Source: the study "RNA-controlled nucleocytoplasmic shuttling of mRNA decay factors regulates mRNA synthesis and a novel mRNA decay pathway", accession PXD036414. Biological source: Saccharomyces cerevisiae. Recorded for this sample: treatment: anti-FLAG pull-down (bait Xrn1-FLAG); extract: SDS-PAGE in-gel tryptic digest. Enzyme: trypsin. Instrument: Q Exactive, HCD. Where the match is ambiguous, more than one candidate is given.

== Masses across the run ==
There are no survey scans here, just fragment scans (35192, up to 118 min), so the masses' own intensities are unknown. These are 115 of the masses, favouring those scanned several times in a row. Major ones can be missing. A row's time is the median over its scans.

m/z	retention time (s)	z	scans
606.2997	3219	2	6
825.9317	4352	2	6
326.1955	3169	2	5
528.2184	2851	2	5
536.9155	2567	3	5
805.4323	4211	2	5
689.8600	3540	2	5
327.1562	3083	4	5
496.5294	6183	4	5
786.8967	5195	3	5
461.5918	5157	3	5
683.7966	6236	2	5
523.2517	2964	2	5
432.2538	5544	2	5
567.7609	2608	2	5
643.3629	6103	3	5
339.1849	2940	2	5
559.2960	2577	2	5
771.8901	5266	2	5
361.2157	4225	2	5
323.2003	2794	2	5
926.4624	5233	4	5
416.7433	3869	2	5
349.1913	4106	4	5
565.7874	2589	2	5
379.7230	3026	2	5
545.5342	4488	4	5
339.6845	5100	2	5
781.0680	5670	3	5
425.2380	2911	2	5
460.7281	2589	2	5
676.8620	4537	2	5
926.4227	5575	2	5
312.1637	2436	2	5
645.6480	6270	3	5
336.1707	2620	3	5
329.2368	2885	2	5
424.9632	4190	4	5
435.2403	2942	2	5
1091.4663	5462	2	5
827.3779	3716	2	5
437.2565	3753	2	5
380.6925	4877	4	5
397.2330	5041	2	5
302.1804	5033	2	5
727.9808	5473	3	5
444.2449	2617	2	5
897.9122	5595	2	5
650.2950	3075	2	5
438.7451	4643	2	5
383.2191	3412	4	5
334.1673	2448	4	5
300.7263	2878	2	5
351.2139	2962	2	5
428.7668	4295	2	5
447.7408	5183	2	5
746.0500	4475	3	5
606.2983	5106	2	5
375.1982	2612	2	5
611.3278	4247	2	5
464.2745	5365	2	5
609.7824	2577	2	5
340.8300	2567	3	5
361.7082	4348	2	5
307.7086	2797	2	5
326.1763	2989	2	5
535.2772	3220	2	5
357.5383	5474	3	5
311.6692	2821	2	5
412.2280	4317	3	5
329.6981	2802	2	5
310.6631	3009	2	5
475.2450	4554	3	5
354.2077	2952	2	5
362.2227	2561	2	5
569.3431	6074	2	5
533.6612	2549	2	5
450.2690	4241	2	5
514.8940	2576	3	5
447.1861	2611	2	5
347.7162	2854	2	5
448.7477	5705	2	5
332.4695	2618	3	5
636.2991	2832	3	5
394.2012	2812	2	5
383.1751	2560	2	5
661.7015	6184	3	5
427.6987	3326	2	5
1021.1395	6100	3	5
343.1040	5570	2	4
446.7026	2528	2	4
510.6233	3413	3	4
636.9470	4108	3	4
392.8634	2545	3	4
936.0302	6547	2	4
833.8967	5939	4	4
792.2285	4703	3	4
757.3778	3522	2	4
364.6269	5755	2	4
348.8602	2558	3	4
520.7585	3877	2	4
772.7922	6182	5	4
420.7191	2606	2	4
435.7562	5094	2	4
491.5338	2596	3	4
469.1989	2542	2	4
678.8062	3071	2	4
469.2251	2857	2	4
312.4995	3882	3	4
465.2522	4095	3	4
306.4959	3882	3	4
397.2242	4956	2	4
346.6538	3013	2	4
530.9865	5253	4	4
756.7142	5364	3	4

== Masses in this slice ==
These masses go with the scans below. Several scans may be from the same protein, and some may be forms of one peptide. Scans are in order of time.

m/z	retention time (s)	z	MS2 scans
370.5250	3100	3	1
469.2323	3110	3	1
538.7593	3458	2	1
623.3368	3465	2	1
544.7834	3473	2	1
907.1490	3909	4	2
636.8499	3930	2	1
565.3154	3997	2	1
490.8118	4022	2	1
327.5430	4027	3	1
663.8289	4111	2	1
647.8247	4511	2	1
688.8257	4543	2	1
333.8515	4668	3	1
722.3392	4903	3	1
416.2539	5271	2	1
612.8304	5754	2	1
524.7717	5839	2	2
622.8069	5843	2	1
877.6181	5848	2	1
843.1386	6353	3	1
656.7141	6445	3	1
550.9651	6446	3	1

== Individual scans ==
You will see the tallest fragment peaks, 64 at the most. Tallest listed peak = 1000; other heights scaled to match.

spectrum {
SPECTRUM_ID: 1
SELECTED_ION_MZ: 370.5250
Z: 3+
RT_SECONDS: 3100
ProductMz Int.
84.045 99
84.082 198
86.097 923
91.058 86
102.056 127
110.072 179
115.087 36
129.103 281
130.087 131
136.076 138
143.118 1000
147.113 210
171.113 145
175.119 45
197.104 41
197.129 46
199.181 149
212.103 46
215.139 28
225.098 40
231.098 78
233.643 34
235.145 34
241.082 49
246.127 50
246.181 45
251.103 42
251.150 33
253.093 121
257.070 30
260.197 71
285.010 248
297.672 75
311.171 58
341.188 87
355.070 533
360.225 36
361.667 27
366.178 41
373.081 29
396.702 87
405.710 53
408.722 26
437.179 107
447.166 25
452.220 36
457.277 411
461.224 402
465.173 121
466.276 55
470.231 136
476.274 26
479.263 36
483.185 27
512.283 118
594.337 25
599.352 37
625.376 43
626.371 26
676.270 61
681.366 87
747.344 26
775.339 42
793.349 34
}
Putative peptide: GLEESHPNVK (prob. 99%)
Fragment ions: 84.045: imm. E-H2O; 84.082: imm. K-NH3; 86.097: imm. L/I; 102.056: imm. E; 110.072: imm. H; 129.103: y1-H2O; 130.087: y1-NH3; 143.118: a2; 147.113: y1; 171.113: b2; 197.104: internal SH-CO; 212.103: internal PN; 225.098: internal SH; 246.181: y2; 297.672: y5 2+; 311.171: internal PNV; 341.188: y6 2+; 360.225: y3; 396.702: y7-H2O 2+; 405.710: y7 2+; 457.277: y4; 461.224: y8-H2O 2+; 470.231: y8 2+; 483.185: internal EESH; 594.337: y5; 681.366: y6

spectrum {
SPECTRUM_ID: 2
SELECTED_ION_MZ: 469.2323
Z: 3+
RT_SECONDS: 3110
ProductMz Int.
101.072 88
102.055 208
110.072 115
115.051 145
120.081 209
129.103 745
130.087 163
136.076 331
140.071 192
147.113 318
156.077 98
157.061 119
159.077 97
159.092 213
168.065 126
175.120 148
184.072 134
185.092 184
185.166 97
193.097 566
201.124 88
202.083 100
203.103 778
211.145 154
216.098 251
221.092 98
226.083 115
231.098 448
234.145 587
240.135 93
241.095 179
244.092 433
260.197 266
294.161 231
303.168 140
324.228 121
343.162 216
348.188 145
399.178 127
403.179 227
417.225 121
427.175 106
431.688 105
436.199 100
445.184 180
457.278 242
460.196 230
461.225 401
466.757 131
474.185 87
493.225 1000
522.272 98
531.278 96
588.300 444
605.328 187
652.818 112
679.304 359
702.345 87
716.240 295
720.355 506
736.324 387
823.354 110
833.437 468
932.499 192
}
Putative peptide: TENEVLDEKNSK (prob. 99%)
Fragment ions: 102.055: imm. E; 129.103: y1-H2O; 130.087: y1-NH3; 147.113: y1; 203.103: a2; 231.098: b2; 234.145: y2; 294.161: y5-H2O 2+; 303.168: y5 2+; 343.162: internal NEV; 348.188: y3; 417.225: y7 2+; 466.757: y8 2+; 474.185: b4; 522.272: y9-H2O 2+; 531.278: y9 2+; 588.300: y10 2+; 605.328: y5; 652.818: y11 2+; 702.345: y6-H2O; 720.355: y6; 833.437: y7; 932.499: y8
Likely also present: GGSGWGSDSK, 2+, precursor 469.20. Ions: 115.051: b2; 202.083: b3; 445.184: b5; 493.225: y5; 679.304: y6; 736.324: y7; 823.354: y8

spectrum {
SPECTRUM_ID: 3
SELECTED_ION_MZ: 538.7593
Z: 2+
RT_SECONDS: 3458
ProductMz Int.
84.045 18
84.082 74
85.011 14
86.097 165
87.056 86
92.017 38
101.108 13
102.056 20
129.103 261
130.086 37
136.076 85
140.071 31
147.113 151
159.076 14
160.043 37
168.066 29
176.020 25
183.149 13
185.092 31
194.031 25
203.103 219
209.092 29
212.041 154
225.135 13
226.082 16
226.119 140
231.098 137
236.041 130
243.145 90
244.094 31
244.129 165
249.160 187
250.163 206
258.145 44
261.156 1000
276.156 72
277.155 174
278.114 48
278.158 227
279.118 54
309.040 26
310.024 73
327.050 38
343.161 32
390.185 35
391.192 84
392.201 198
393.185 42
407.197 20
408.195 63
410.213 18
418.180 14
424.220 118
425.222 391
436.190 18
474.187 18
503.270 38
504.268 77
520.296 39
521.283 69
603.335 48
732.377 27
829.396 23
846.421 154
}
Relative to scan 2, the neutral mass is about 329.17 Da lighter. Shared peaks include scan 2's b2, b4 and y1. Moved by the same mass: scan 2's y5 to 276.156 (y2 here), y7 to 504.268 (y4 here), y8 to 603.335 (y5 here).
Putative peptide: TENEVLDEK (prob. 99%)
Fragment ions: 84.045: imm. E-H2O; 84.082: imm. K-NH3; 86.097: imm. L/I; 87.056: imm. N; 101.108: imm. K; 102.056: imm. E; 129.103: y1-H2O; 130.086: y1-NH3; 147.113: y1; 203.103: a2; 231.098: b2; 258.145: y2-H2O; 276.156: y2; 474.187: b4; 504.268: y4; 603.335: y5; 732.377: y6; 829.396: y7-NH3; 846.421: y7

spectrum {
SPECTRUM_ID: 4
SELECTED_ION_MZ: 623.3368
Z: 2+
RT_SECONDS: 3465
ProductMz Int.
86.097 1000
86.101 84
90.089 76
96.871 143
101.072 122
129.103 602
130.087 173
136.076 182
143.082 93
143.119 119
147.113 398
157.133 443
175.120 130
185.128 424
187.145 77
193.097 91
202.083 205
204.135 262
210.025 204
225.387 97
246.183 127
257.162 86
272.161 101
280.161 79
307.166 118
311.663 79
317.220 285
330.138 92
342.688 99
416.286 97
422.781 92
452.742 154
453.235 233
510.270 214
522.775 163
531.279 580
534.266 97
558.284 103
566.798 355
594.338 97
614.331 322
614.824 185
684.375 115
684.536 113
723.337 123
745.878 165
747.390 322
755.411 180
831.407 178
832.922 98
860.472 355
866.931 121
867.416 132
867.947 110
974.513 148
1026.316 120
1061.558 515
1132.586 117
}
Putative peptide: LASNLDEEKVK (prob. 99%)
Fragment ions: 86.097: imm. L/I; 129.103: y1-H2O; 130.087: y1-NH3; 147.113: y1; 157.133: a2; 185.128: b2; 202.083: internal SN; 246.183: y2; 272.161: b3; 531.279: y9 2+; 558.284: y10-NH3 2+; 566.798: y10 2+; 614.331: precursor-H2O 2+; 614.824: precursor-NH3 2+; 747.390: y6; 860.472: y7; 974.513: y8; 1061.558: y9; 1132.586: y10

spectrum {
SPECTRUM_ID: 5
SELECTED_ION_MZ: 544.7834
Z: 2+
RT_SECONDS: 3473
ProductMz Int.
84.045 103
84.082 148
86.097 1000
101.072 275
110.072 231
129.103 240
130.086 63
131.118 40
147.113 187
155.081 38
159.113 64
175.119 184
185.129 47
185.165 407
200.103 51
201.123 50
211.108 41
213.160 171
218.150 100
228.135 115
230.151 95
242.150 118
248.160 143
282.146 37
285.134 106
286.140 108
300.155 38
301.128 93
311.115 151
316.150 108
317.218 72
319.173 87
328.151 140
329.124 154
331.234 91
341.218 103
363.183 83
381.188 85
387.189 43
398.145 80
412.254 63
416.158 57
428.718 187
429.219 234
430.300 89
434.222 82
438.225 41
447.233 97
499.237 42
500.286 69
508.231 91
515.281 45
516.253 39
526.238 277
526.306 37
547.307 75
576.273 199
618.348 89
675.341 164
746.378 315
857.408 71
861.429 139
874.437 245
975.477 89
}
Putative peptide: INNEALADTK (prob. 99%)
Fragment ions: 84.045: imm. E-H2O; 84.082: imm. K-NH3; 86.097: imm. L/I; 129.103: y1-H2O; 130.086: y1-NH3; 147.113: y1; 211.108: b2-NH3; 228.135: b2; 230.151: y2-H2O; 248.160: y2; 300.155: internal LAD; 363.183: y3; 434.222: y4; 547.307: y5; 618.348: y6; 861.429: y8; 975.477: y9
Likely also present: VLQAVEQGSR, 2+, precursor 543.80. Ions: 175.119: y1; 213.160: b2; 319.173: y3; 341.218: b3; 412.254: b4; 447.233: y4; 576.273: y5; 675.341: y6; 746.378: y7; 874.437: y8

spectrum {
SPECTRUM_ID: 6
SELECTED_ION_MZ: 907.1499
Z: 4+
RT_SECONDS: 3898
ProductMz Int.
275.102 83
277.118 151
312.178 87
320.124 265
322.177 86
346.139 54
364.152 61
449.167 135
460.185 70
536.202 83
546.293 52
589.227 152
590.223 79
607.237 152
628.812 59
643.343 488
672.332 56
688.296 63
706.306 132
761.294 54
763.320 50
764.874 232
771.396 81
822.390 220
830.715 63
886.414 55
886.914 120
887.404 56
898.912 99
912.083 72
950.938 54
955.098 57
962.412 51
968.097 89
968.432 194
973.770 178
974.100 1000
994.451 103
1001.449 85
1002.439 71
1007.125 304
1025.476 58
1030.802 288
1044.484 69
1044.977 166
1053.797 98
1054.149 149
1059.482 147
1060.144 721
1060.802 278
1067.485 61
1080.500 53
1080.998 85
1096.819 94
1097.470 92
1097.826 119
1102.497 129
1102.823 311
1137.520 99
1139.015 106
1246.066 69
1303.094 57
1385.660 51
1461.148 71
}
Putative peptide: none found

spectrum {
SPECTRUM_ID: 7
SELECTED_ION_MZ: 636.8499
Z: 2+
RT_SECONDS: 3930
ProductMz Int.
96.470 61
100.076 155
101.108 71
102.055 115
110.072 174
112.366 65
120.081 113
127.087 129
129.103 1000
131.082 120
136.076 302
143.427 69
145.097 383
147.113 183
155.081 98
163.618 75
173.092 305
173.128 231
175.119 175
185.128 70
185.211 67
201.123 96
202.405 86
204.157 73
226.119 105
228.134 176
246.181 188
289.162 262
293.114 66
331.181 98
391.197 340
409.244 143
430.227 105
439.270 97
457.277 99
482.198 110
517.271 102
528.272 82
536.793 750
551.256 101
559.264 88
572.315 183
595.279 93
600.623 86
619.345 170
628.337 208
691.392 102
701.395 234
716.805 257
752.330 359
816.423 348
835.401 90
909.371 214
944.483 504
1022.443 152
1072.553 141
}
Putative peptide: SLKQDALNVER (prob. 99%)
Fragment ions: 101.108: imm. K; 102.055: imm. E; 173.128: a2; 175.119: y1; 201.123: b2; 439.270: b4-H2O; 457.277: b4; 517.271: y4; 528.272: y9-NH3 2+; 536.793: y9 2+; 572.315: b5; 628.337: precursor-NH3 2+; 701.395: y6; 816.423: y7; 944.483: y8

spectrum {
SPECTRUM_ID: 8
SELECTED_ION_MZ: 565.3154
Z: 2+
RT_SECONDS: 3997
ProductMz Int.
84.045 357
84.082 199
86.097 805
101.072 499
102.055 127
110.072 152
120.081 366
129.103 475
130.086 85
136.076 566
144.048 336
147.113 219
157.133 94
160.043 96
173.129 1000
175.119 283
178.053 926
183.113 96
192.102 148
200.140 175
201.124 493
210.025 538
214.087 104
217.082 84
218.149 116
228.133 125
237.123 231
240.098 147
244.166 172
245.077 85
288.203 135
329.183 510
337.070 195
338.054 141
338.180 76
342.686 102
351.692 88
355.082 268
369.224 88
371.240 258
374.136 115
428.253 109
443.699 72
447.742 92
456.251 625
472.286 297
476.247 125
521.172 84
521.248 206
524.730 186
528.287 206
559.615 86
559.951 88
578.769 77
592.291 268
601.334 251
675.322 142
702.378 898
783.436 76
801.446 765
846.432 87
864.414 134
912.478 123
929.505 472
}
Putative peptide: SIQVTETPVR (prob. 99%)
Fragment ions: 84.045: imm. E-H2O; 86.097: imm. L/I; 101.072: imm. Q; 102.055: imm. E; 173.129: a2; 175.119: y1; 183.113: b2-H2O; 200.140: internal QV-CO; 201.124: b2; 228.133: internal QV; 329.183: b3; 342.686: y6-H2O 2+; 351.692: y6 2+; 371.240: y3; 428.253: b4; 456.251: y8-H2O 2+; 472.286: y4; 601.334: y5; 702.378: y6; 783.436: y7-H2O; 801.446: y7; 912.478: y8-NH3; 929.505: y8

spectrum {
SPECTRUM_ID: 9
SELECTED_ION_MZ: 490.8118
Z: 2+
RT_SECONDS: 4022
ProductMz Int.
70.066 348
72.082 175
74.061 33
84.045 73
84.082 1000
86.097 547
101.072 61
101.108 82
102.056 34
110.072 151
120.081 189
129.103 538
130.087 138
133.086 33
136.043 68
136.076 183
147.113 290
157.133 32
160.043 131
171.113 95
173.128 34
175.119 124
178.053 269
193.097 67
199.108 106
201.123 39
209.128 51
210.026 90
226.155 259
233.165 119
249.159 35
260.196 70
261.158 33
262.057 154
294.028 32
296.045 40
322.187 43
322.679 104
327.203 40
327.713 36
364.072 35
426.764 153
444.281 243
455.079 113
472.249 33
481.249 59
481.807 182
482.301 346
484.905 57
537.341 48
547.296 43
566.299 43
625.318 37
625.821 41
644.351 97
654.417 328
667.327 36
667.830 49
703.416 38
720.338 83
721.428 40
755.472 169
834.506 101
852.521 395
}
Putative peptide: KPTPLPSLK (prob. 99%)
Fragment ions: 70.066: imm. P; 74.061: imm. T; 84.082: imm. K-NH3; 86.097: imm. L/I; 101.108: a1; 129.103: y1-H2O; 130.087: y1-NH3; 147.113: y1; 171.113: internal PT-CO; 173.128: internal SL-CO; 199.108: internal PT; 201.123: internal SL; 209.128: b2-NH3; 226.155: b2; 260.196: y2; 327.203: b3; 327.713: y6 2+; 426.764: y8 2+; 444.281: y4; 481.807: precursor-H2O 2+; 482.301: precursor-NH3 2+; 537.341: b5; 654.417: y6; 703.416: b7-H2O; 721.428: b7; 755.472: y7; 834.506: b8; 852.521: y8

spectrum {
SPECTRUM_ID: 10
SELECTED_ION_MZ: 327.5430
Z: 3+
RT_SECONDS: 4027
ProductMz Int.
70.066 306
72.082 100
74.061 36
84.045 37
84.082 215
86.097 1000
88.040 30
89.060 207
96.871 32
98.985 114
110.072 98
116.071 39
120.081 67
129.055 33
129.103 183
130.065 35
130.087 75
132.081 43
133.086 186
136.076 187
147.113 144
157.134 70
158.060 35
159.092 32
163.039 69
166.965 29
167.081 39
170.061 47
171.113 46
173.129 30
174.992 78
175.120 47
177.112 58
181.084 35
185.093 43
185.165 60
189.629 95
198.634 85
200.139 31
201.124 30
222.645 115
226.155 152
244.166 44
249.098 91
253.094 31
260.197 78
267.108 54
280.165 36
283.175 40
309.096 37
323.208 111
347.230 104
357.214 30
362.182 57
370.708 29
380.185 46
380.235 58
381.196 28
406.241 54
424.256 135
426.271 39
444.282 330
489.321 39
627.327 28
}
Same neutral mass as scan 9, in a different charge state and at about the same time. Shared peaks include that scan's b2, y1, y2 and y4.
Putative peptide: KPTPLPSLK (prob. 98%)
Fragment ions: 70.066: imm. P; 74.061: y1 2+; 84.082: imm. K-NH3; 86.097: imm. L/I; 129.103: y1-H2O; 130.087: y1-NH3; 147.113: y1; 167.081: internal PS-H2O; 173.129: internal SL-CO; 185.093: internal PS; 201.124: internal SL; 222.645: y4 2+; 226.155: b2; 260.197: y2; 347.230: y3; 406.241: b4-H2O; 424.256: b4; 426.271: y4-H2O; 444.282: y4

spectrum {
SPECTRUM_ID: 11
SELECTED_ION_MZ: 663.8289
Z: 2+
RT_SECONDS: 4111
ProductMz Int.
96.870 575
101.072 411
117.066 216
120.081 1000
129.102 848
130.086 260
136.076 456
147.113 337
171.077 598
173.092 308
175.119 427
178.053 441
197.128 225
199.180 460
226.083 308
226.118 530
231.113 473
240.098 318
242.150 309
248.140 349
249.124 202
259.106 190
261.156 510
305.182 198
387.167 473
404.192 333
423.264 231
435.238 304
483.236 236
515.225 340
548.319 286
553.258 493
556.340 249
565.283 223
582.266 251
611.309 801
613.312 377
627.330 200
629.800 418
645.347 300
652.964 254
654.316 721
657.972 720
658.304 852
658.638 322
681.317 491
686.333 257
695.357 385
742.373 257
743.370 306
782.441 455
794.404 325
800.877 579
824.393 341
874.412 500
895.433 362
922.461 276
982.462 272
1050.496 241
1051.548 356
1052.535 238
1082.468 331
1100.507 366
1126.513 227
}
Putative peptide: QFQQIQYENK via the M+1 peak (prob. 99%)
Fragment ions: 101.072: a1; 120.081: imm. F; 129.102: y1-H2O; 130.086: y1-NH3; 136.076: imm. Y; 147.113: y1; 248.140: a2; 259.106: b2-NH3; 261.156: y2; 387.167: b3-NH3; 404.192: b3; 515.225: b4-NH3; 553.258: y4; 627.330: b5-H2O; 654.316: precursor-H2O 2+; 681.317: y5; 794.404: y6; 922.461: y7

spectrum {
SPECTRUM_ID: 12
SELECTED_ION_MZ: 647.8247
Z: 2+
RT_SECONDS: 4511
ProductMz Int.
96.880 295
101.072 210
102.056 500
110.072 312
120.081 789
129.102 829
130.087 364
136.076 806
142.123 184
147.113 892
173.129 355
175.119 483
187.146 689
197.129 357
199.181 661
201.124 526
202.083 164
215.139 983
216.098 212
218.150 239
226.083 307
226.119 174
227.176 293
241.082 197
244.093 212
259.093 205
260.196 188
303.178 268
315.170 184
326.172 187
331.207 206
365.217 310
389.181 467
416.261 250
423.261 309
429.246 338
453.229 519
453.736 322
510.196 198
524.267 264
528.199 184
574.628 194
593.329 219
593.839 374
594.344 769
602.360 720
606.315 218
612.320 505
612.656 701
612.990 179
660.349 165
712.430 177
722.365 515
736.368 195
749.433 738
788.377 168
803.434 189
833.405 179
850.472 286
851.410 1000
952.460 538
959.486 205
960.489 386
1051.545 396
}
Putative peptide: ENSNTFSVIQR (prob. 99%)
Fragment ions: 101.072: imm. Q; 102.056: a1; 120.081: imm. F; 175.119: y1; 216.098: a2; 226.083: b2-H2O; 244.093: b2; 303.178: y2; 416.261: y3; 528.199: b5-H2O; 602.360: y5; 749.433: y6; 850.472: y7; 1051.545: y9

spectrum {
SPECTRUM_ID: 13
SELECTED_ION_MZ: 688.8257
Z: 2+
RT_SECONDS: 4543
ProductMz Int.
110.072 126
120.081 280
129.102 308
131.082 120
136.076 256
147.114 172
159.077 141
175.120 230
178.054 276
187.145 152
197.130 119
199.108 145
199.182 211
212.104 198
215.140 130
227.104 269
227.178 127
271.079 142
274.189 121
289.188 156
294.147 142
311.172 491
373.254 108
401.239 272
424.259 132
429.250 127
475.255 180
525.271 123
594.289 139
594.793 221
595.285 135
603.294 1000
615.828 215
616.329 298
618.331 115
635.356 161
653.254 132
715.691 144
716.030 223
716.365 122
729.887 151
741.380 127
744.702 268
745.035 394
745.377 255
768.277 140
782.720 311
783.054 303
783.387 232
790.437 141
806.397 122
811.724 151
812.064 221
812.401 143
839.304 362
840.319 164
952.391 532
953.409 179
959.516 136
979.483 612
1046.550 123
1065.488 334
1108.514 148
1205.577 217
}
Putative peptide: GNPESQEFDVVR (prob. 99%)
Fragment ions: 120.081: imm. F; 175.120: y1; 274.189: y2; 373.254: y3; 594.289: y10-H2O 2+; 603.294: y10 2+; 618.331: y5-NH3; 635.356: y5; 979.483: y8; 1108.514: y9; 1205.577: y10

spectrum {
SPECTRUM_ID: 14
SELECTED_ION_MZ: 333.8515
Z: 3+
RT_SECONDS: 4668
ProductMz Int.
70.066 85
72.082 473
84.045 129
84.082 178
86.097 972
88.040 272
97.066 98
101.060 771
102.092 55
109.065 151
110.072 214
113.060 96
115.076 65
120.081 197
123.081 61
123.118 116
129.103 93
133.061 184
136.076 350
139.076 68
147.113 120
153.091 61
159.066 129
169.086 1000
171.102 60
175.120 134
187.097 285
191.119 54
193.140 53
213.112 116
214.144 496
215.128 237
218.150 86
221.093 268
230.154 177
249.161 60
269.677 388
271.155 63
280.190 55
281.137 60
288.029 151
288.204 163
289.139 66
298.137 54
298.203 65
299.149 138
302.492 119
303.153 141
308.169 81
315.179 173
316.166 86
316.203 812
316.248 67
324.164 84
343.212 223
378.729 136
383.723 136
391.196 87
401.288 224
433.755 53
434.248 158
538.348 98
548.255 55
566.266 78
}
Putative peptide: DQAFHILR (prob. 99%)
Fragment ions: 84.045: imm. Q-NH3; 86.097: imm. L/I; 88.040: a1; 110.072: imm. H; 120.081: imm. F; 175.120: y1; 269.677: y4 2+; 288.204: y2; 343.212: y5 2+; 378.729: y6 2+; 401.288: y3; 434.248: y7-NH3 2+; 538.348: y4

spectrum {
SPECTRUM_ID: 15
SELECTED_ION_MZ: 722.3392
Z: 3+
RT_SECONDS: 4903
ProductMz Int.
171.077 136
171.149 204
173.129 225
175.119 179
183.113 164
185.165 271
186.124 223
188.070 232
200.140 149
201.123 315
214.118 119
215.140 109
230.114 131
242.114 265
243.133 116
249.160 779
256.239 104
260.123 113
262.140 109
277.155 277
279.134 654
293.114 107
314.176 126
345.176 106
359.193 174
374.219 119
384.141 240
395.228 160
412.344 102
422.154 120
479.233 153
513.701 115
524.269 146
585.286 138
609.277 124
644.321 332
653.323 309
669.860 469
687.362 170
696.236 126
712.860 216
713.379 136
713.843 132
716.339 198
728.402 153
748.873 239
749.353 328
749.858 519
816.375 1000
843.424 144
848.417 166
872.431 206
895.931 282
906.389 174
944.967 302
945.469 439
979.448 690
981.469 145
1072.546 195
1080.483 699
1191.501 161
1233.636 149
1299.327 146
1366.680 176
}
Putative peptide: GKQTLEADNQTYYEEFTK (prob. 99%)
Fragment ions: 186.124: b2; 314.176: b3; 395.228: y3; 422.154: internal YEE; 479.233: b9 2+; 524.269: y4; 585.286: b11-NH3 2+; 653.323: y5; 716.339: precursor-H2O 3+; 728.402: b7; 816.375: y6; 843.424: b8; 979.448: y7; 1080.483: y8; 1191.501: y9-NH3
Likely also present: QEISLIDPSTPDK, 2+, precursor 721.88. Ions: 262.140: y2; 359.193: y3; 644.321: y6; 872.431: y8; 1072.546: y10

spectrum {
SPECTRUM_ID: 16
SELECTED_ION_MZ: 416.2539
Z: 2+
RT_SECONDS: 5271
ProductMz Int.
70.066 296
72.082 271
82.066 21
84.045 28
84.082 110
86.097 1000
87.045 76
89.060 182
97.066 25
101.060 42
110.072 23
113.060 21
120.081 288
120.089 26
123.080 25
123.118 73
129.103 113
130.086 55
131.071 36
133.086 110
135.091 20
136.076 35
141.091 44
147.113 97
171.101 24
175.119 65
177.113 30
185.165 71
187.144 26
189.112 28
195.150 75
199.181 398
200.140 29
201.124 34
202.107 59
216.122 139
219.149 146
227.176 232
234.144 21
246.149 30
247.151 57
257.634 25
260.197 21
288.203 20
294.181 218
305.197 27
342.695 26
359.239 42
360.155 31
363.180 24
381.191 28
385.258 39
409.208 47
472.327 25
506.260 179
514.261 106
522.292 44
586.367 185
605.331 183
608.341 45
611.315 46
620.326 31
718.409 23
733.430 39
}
Putative peptide: LIVPDFK (prob. 99%)
Fragment ions: 70.066: imm. P; 72.082: imm. V; 84.082: imm. K-NH3; 86.097: imm. L/I; 120.081: imm. F; 129.103: y1-H2O; 130.086: y1-NH3; 147.113: y1; 199.181: a2; 227.176: b2; 294.181: y2; 360.155: internal PDF; 409.208: y3; 506.260: y4; 605.331: y5; 718.409: y6

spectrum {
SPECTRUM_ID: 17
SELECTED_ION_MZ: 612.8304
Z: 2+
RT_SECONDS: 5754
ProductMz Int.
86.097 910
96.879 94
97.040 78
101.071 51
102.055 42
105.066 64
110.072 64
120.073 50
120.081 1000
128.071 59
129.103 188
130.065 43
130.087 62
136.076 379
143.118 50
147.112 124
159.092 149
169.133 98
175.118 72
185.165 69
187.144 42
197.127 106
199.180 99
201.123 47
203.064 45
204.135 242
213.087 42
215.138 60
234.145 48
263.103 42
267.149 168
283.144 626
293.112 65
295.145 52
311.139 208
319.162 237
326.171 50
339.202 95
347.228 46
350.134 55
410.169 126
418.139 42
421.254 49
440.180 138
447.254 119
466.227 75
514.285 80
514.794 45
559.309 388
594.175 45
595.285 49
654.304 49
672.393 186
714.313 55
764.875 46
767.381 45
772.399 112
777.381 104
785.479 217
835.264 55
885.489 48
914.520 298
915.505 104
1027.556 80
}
Putative peptide: FYEILPDISK (prob. 99%)
Fragment ions: 86.097: imm. L/I; 102.055: imm. E; 120.081: imm. F; 129.103: y1-H2O; 130.087: y1-NH3; 136.076: imm. Y; 147.112: y1; 201.123: internal IS; 213.087: internal PD; 234.145: y2; 283.144: a2; 293.112: internal YE; 311.139: b2; 326.171: internal LPD; 347.228: y3; 440.180: b3; 559.309: y5; 672.393: y6; 785.479: y7; 914.520: y8

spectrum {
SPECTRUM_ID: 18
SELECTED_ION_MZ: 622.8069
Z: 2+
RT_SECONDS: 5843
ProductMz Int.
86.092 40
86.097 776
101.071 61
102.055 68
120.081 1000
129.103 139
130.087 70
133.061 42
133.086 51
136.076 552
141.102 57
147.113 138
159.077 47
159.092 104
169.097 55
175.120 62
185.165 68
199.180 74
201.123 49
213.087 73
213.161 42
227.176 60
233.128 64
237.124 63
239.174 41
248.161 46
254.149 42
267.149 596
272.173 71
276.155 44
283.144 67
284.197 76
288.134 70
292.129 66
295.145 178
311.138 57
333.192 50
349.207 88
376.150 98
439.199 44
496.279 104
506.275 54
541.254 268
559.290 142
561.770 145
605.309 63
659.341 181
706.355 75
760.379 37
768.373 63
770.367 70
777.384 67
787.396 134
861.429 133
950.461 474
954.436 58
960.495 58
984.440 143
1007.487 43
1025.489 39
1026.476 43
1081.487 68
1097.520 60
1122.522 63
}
Putative peptide: FFYQYFTTK (prob. 99%)
Fragment ions: 101.071: imm. Q; 120.081: imm. F; 129.103: y1-H2O; 130.087: y1-NH3; 136.076: imm. Y; 147.113: y1; 248.161: y2; 267.149: a2; 283.144: internal FY-CO; 292.129: internal YQ; 295.145: b2; 311.138: internal FY; 349.207: y3; 439.199: internal FYQ; 496.279: y4; 659.341: y5; 770.367: y6-NH3; 787.396: y6; 950.461: y7; 1097.520: y8

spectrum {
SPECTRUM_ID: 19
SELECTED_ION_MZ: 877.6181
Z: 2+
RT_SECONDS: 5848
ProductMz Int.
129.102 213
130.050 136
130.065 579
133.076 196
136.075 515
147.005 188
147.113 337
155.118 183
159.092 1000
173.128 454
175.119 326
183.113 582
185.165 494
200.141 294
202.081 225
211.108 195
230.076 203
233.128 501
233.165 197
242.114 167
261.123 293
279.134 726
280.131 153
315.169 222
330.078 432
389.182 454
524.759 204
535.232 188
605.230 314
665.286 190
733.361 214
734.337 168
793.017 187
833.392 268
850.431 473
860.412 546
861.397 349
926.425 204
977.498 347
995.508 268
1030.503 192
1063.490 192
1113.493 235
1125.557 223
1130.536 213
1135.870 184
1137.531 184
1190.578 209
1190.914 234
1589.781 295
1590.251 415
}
Putative peptide: unidentified

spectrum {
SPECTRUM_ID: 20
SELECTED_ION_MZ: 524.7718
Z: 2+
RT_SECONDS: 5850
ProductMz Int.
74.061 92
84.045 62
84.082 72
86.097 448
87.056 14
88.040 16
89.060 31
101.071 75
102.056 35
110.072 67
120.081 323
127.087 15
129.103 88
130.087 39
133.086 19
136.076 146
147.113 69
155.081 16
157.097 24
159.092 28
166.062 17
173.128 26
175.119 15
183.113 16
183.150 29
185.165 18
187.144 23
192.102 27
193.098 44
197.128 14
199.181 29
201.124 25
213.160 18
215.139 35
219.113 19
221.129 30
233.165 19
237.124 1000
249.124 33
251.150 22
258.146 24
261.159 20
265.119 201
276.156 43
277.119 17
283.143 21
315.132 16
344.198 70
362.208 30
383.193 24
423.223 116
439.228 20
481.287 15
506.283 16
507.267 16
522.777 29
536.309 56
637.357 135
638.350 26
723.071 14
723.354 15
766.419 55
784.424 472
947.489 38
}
Putative peptide: TYFTLFEK (prob. 99%)
Fragment ions: 74.061: a1; 84.045: imm. E-H2O; 84.082: imm. K-NH3; 86.097: imm. L/I; 102.056: imm. E; 120.081: imm. F; 129.103: y1-H2O; 130.087: y1-NH3; 136.076: imm. Y; 147.113: y1; 187.144: internal TL-CO; 197.128: internal TL-H2O; 215.139: internal TL; 221.129: internal FT-CO; 233.165: internal LF-CO; 237.124: a2; 249.124: internal FT; 258.146: y2-H2O; 261.159: internal LF; 265.119: b2; 276.156: y2; 277.119: internal FE; 344.198: internal FTL-H2O; 362.208: internal FTL; 423.223: y3; 536.309: y4; 637.357: y5; 766.419: y6-H2O; 784.424: y6; 947.489: y7

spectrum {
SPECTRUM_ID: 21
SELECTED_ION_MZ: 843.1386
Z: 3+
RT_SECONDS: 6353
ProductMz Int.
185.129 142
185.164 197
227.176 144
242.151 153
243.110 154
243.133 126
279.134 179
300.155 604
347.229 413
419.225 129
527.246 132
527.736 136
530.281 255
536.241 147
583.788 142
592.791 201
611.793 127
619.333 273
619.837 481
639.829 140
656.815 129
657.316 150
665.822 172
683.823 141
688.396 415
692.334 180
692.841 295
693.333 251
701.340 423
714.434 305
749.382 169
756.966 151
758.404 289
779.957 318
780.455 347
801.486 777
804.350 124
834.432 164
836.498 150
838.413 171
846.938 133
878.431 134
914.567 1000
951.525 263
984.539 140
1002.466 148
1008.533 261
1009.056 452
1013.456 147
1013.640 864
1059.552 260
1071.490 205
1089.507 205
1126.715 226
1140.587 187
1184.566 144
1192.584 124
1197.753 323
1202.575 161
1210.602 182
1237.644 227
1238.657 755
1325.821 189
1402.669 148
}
Putative peptide: ITHSSNFNTSIQALVLINQVTVK (prob. 90%)
Fragment ions: 185.129: internal AL; 227.176: internal LI; 242.151: internal IQ; 243.110: internal NQ; 347.229: y3; 536.241: b10-H2O 2+; 592.791: b11-H2O 2+; 656.815: b12-H2O 2+; 657.316: b12-NH3 2+; 665.822: b12 2+; 688.396: y6; 692.334: b13-H2O 2+; 692.841: b13-NH3 2+; 701.340: b13 2+; 749.382: b14-NH3 2+; 801.486: y7; 914.567: y8; 1002.466: b9; 1013.640: y9; 1071.490: b10-H2O; 1089.507: b10; 1126.715: y10; 1184.566: b11-H2O; 1197.753: y11; 1202.575: b11; 1325.821: y12

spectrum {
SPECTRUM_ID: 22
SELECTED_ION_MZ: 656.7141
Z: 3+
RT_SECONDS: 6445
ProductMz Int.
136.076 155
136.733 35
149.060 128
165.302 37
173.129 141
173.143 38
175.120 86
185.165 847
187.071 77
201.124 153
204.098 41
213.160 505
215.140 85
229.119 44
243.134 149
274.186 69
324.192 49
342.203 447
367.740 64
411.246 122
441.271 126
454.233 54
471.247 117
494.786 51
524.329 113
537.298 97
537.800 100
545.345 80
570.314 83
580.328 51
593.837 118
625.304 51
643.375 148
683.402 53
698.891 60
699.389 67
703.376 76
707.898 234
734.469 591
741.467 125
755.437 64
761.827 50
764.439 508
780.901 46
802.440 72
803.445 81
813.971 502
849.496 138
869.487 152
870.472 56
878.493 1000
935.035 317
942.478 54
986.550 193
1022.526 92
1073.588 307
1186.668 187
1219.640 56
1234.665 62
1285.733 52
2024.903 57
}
Putative peptide: VLEVLEVLSHDPIIHVR (prob. 99%)
Fragment ions: 173.129: internal LS-CO; 175.120: y1; 185.165: a2; 201.124: internal LS; 213.160: b2; 215.140: internal LE-CO; 229.119: internal EV; 243.134: internal LE; 274.186: y2; 324.192: b3-H2O; 342.203: b3; 367.740: y6 2+; 411.246: y3; 441.271: b4; 471.247: internal EVLE; 524.329: y4; 537.298: y9 2+; 537.800: y9 2+ 13C; 593.837: y10 2+; 643.375: y11 2+; 683.402: b6; 698.891: y12-H2O 2+; 699.389: y12-NH3 2+; 707.898: y12 2+; 734.469: y6; 755.437: y13-H2O 2+; 764.439: y13 2+; 813.971: y14 2+; 849.496: y7; 869.487: y15-H2O 2+; 878.493: y15 2+; 935.035: y16 2+; 986.550: y8; 1073.588: y9; 1186.668: y10; 1234.665: b11; 1285.733: y11

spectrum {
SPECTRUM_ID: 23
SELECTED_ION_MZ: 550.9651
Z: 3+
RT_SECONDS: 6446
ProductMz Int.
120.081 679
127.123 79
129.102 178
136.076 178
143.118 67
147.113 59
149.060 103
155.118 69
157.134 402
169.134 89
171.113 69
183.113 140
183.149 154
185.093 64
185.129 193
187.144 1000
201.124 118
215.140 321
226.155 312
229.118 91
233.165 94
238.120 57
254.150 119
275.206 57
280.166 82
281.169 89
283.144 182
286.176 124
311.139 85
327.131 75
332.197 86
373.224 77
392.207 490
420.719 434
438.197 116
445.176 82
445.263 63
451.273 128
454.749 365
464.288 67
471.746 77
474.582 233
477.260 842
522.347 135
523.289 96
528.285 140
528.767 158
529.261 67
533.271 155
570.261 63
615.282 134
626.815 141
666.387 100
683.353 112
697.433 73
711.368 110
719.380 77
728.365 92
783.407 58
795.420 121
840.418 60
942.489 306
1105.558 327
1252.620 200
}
Putative peptide: TLAIFYFEDYLKK (prob. 99%)
Fragment ions: 120.081: imm. F; 129.102: y1-H2O; 136.076: imm. Y; 147.113: y1; 187.144: a2; 215.140: b2; 275.206: y2; 286.176: b3; 332.197: internal AIF; 471.746: y7 2+; 626.815: y9 2+; 666.387: y5; 683.353: y10 2+; 795.420: y6; 942.489: y7; 1105.558: y8; 1252.620: y9

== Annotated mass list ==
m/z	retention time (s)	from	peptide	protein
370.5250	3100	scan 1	GLEESHPNVK	SCP160
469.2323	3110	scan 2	TENEVLDEKNSK	MAK21
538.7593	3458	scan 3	TENEVLDEK	MAK21
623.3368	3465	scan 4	LASNLDEEKVK	SCP160
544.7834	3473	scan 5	INNEALADTK	MRX1
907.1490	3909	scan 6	unassigned	-
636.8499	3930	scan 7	SLKQDALNVER	MAK21
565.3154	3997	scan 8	SIQVTETPVR	SEC27
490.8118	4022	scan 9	KPTPLPSLK	SCP160
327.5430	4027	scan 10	KPTPLPSLK	SCP160
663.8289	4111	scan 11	QFQQIQYENK via the M+1 peak	POP1
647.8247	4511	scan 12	ENSNTFSVIQR	ADR1
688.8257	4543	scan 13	GNPESQEFDVVR	FOL1
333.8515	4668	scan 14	DQAFHILR	MRX1
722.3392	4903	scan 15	GKQTLEADNQTYYEEFTK	MAK21
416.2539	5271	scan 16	LIVPDFK	ADR1
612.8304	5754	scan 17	FYEILPDISK	NMD2
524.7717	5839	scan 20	TYFTLFEK	MAK21
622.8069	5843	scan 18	FFYQYFTTK	MAK21
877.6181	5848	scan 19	unassigned	-
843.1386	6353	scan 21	ITHSSNFNTSIQALVLINQVTVK	MAK21
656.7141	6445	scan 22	VLEVLEVLSHDPIIHVR	MAK21
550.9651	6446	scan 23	TLAIFYFEDYLKK	MAK21

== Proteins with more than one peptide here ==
- Scans 1, 4, 9 and 10: 3 peptides of Protein SCP160 (SCP160, P06105). These scans cover residues 48-56, 323-333 and 422-431 of its 1222 residues.
- Scans 2, 3, 7, 15, 18, 20, 21, 22 and 23: 9 peptides of Ribosome biogenesis protein MAK21 (MAK21, Q12176). These scans cover residues 249-266, 358-370, 375-391, 493-500, 544-555, 588-610, 647-657 and 852-860 of its 1025 residues.
- Scans 5 and 14: 2 peptides of MIOREX complex component 1 (MRX1, P40050). These scans cover residues 111-118 and 123-132 of its 688 residues.
- Scans 12 and 16: 2 peptides of Regulatory protein ADR1 (ADR1, P07248). These scans cover residues 52-62 and 382-388 of its 1323 residues.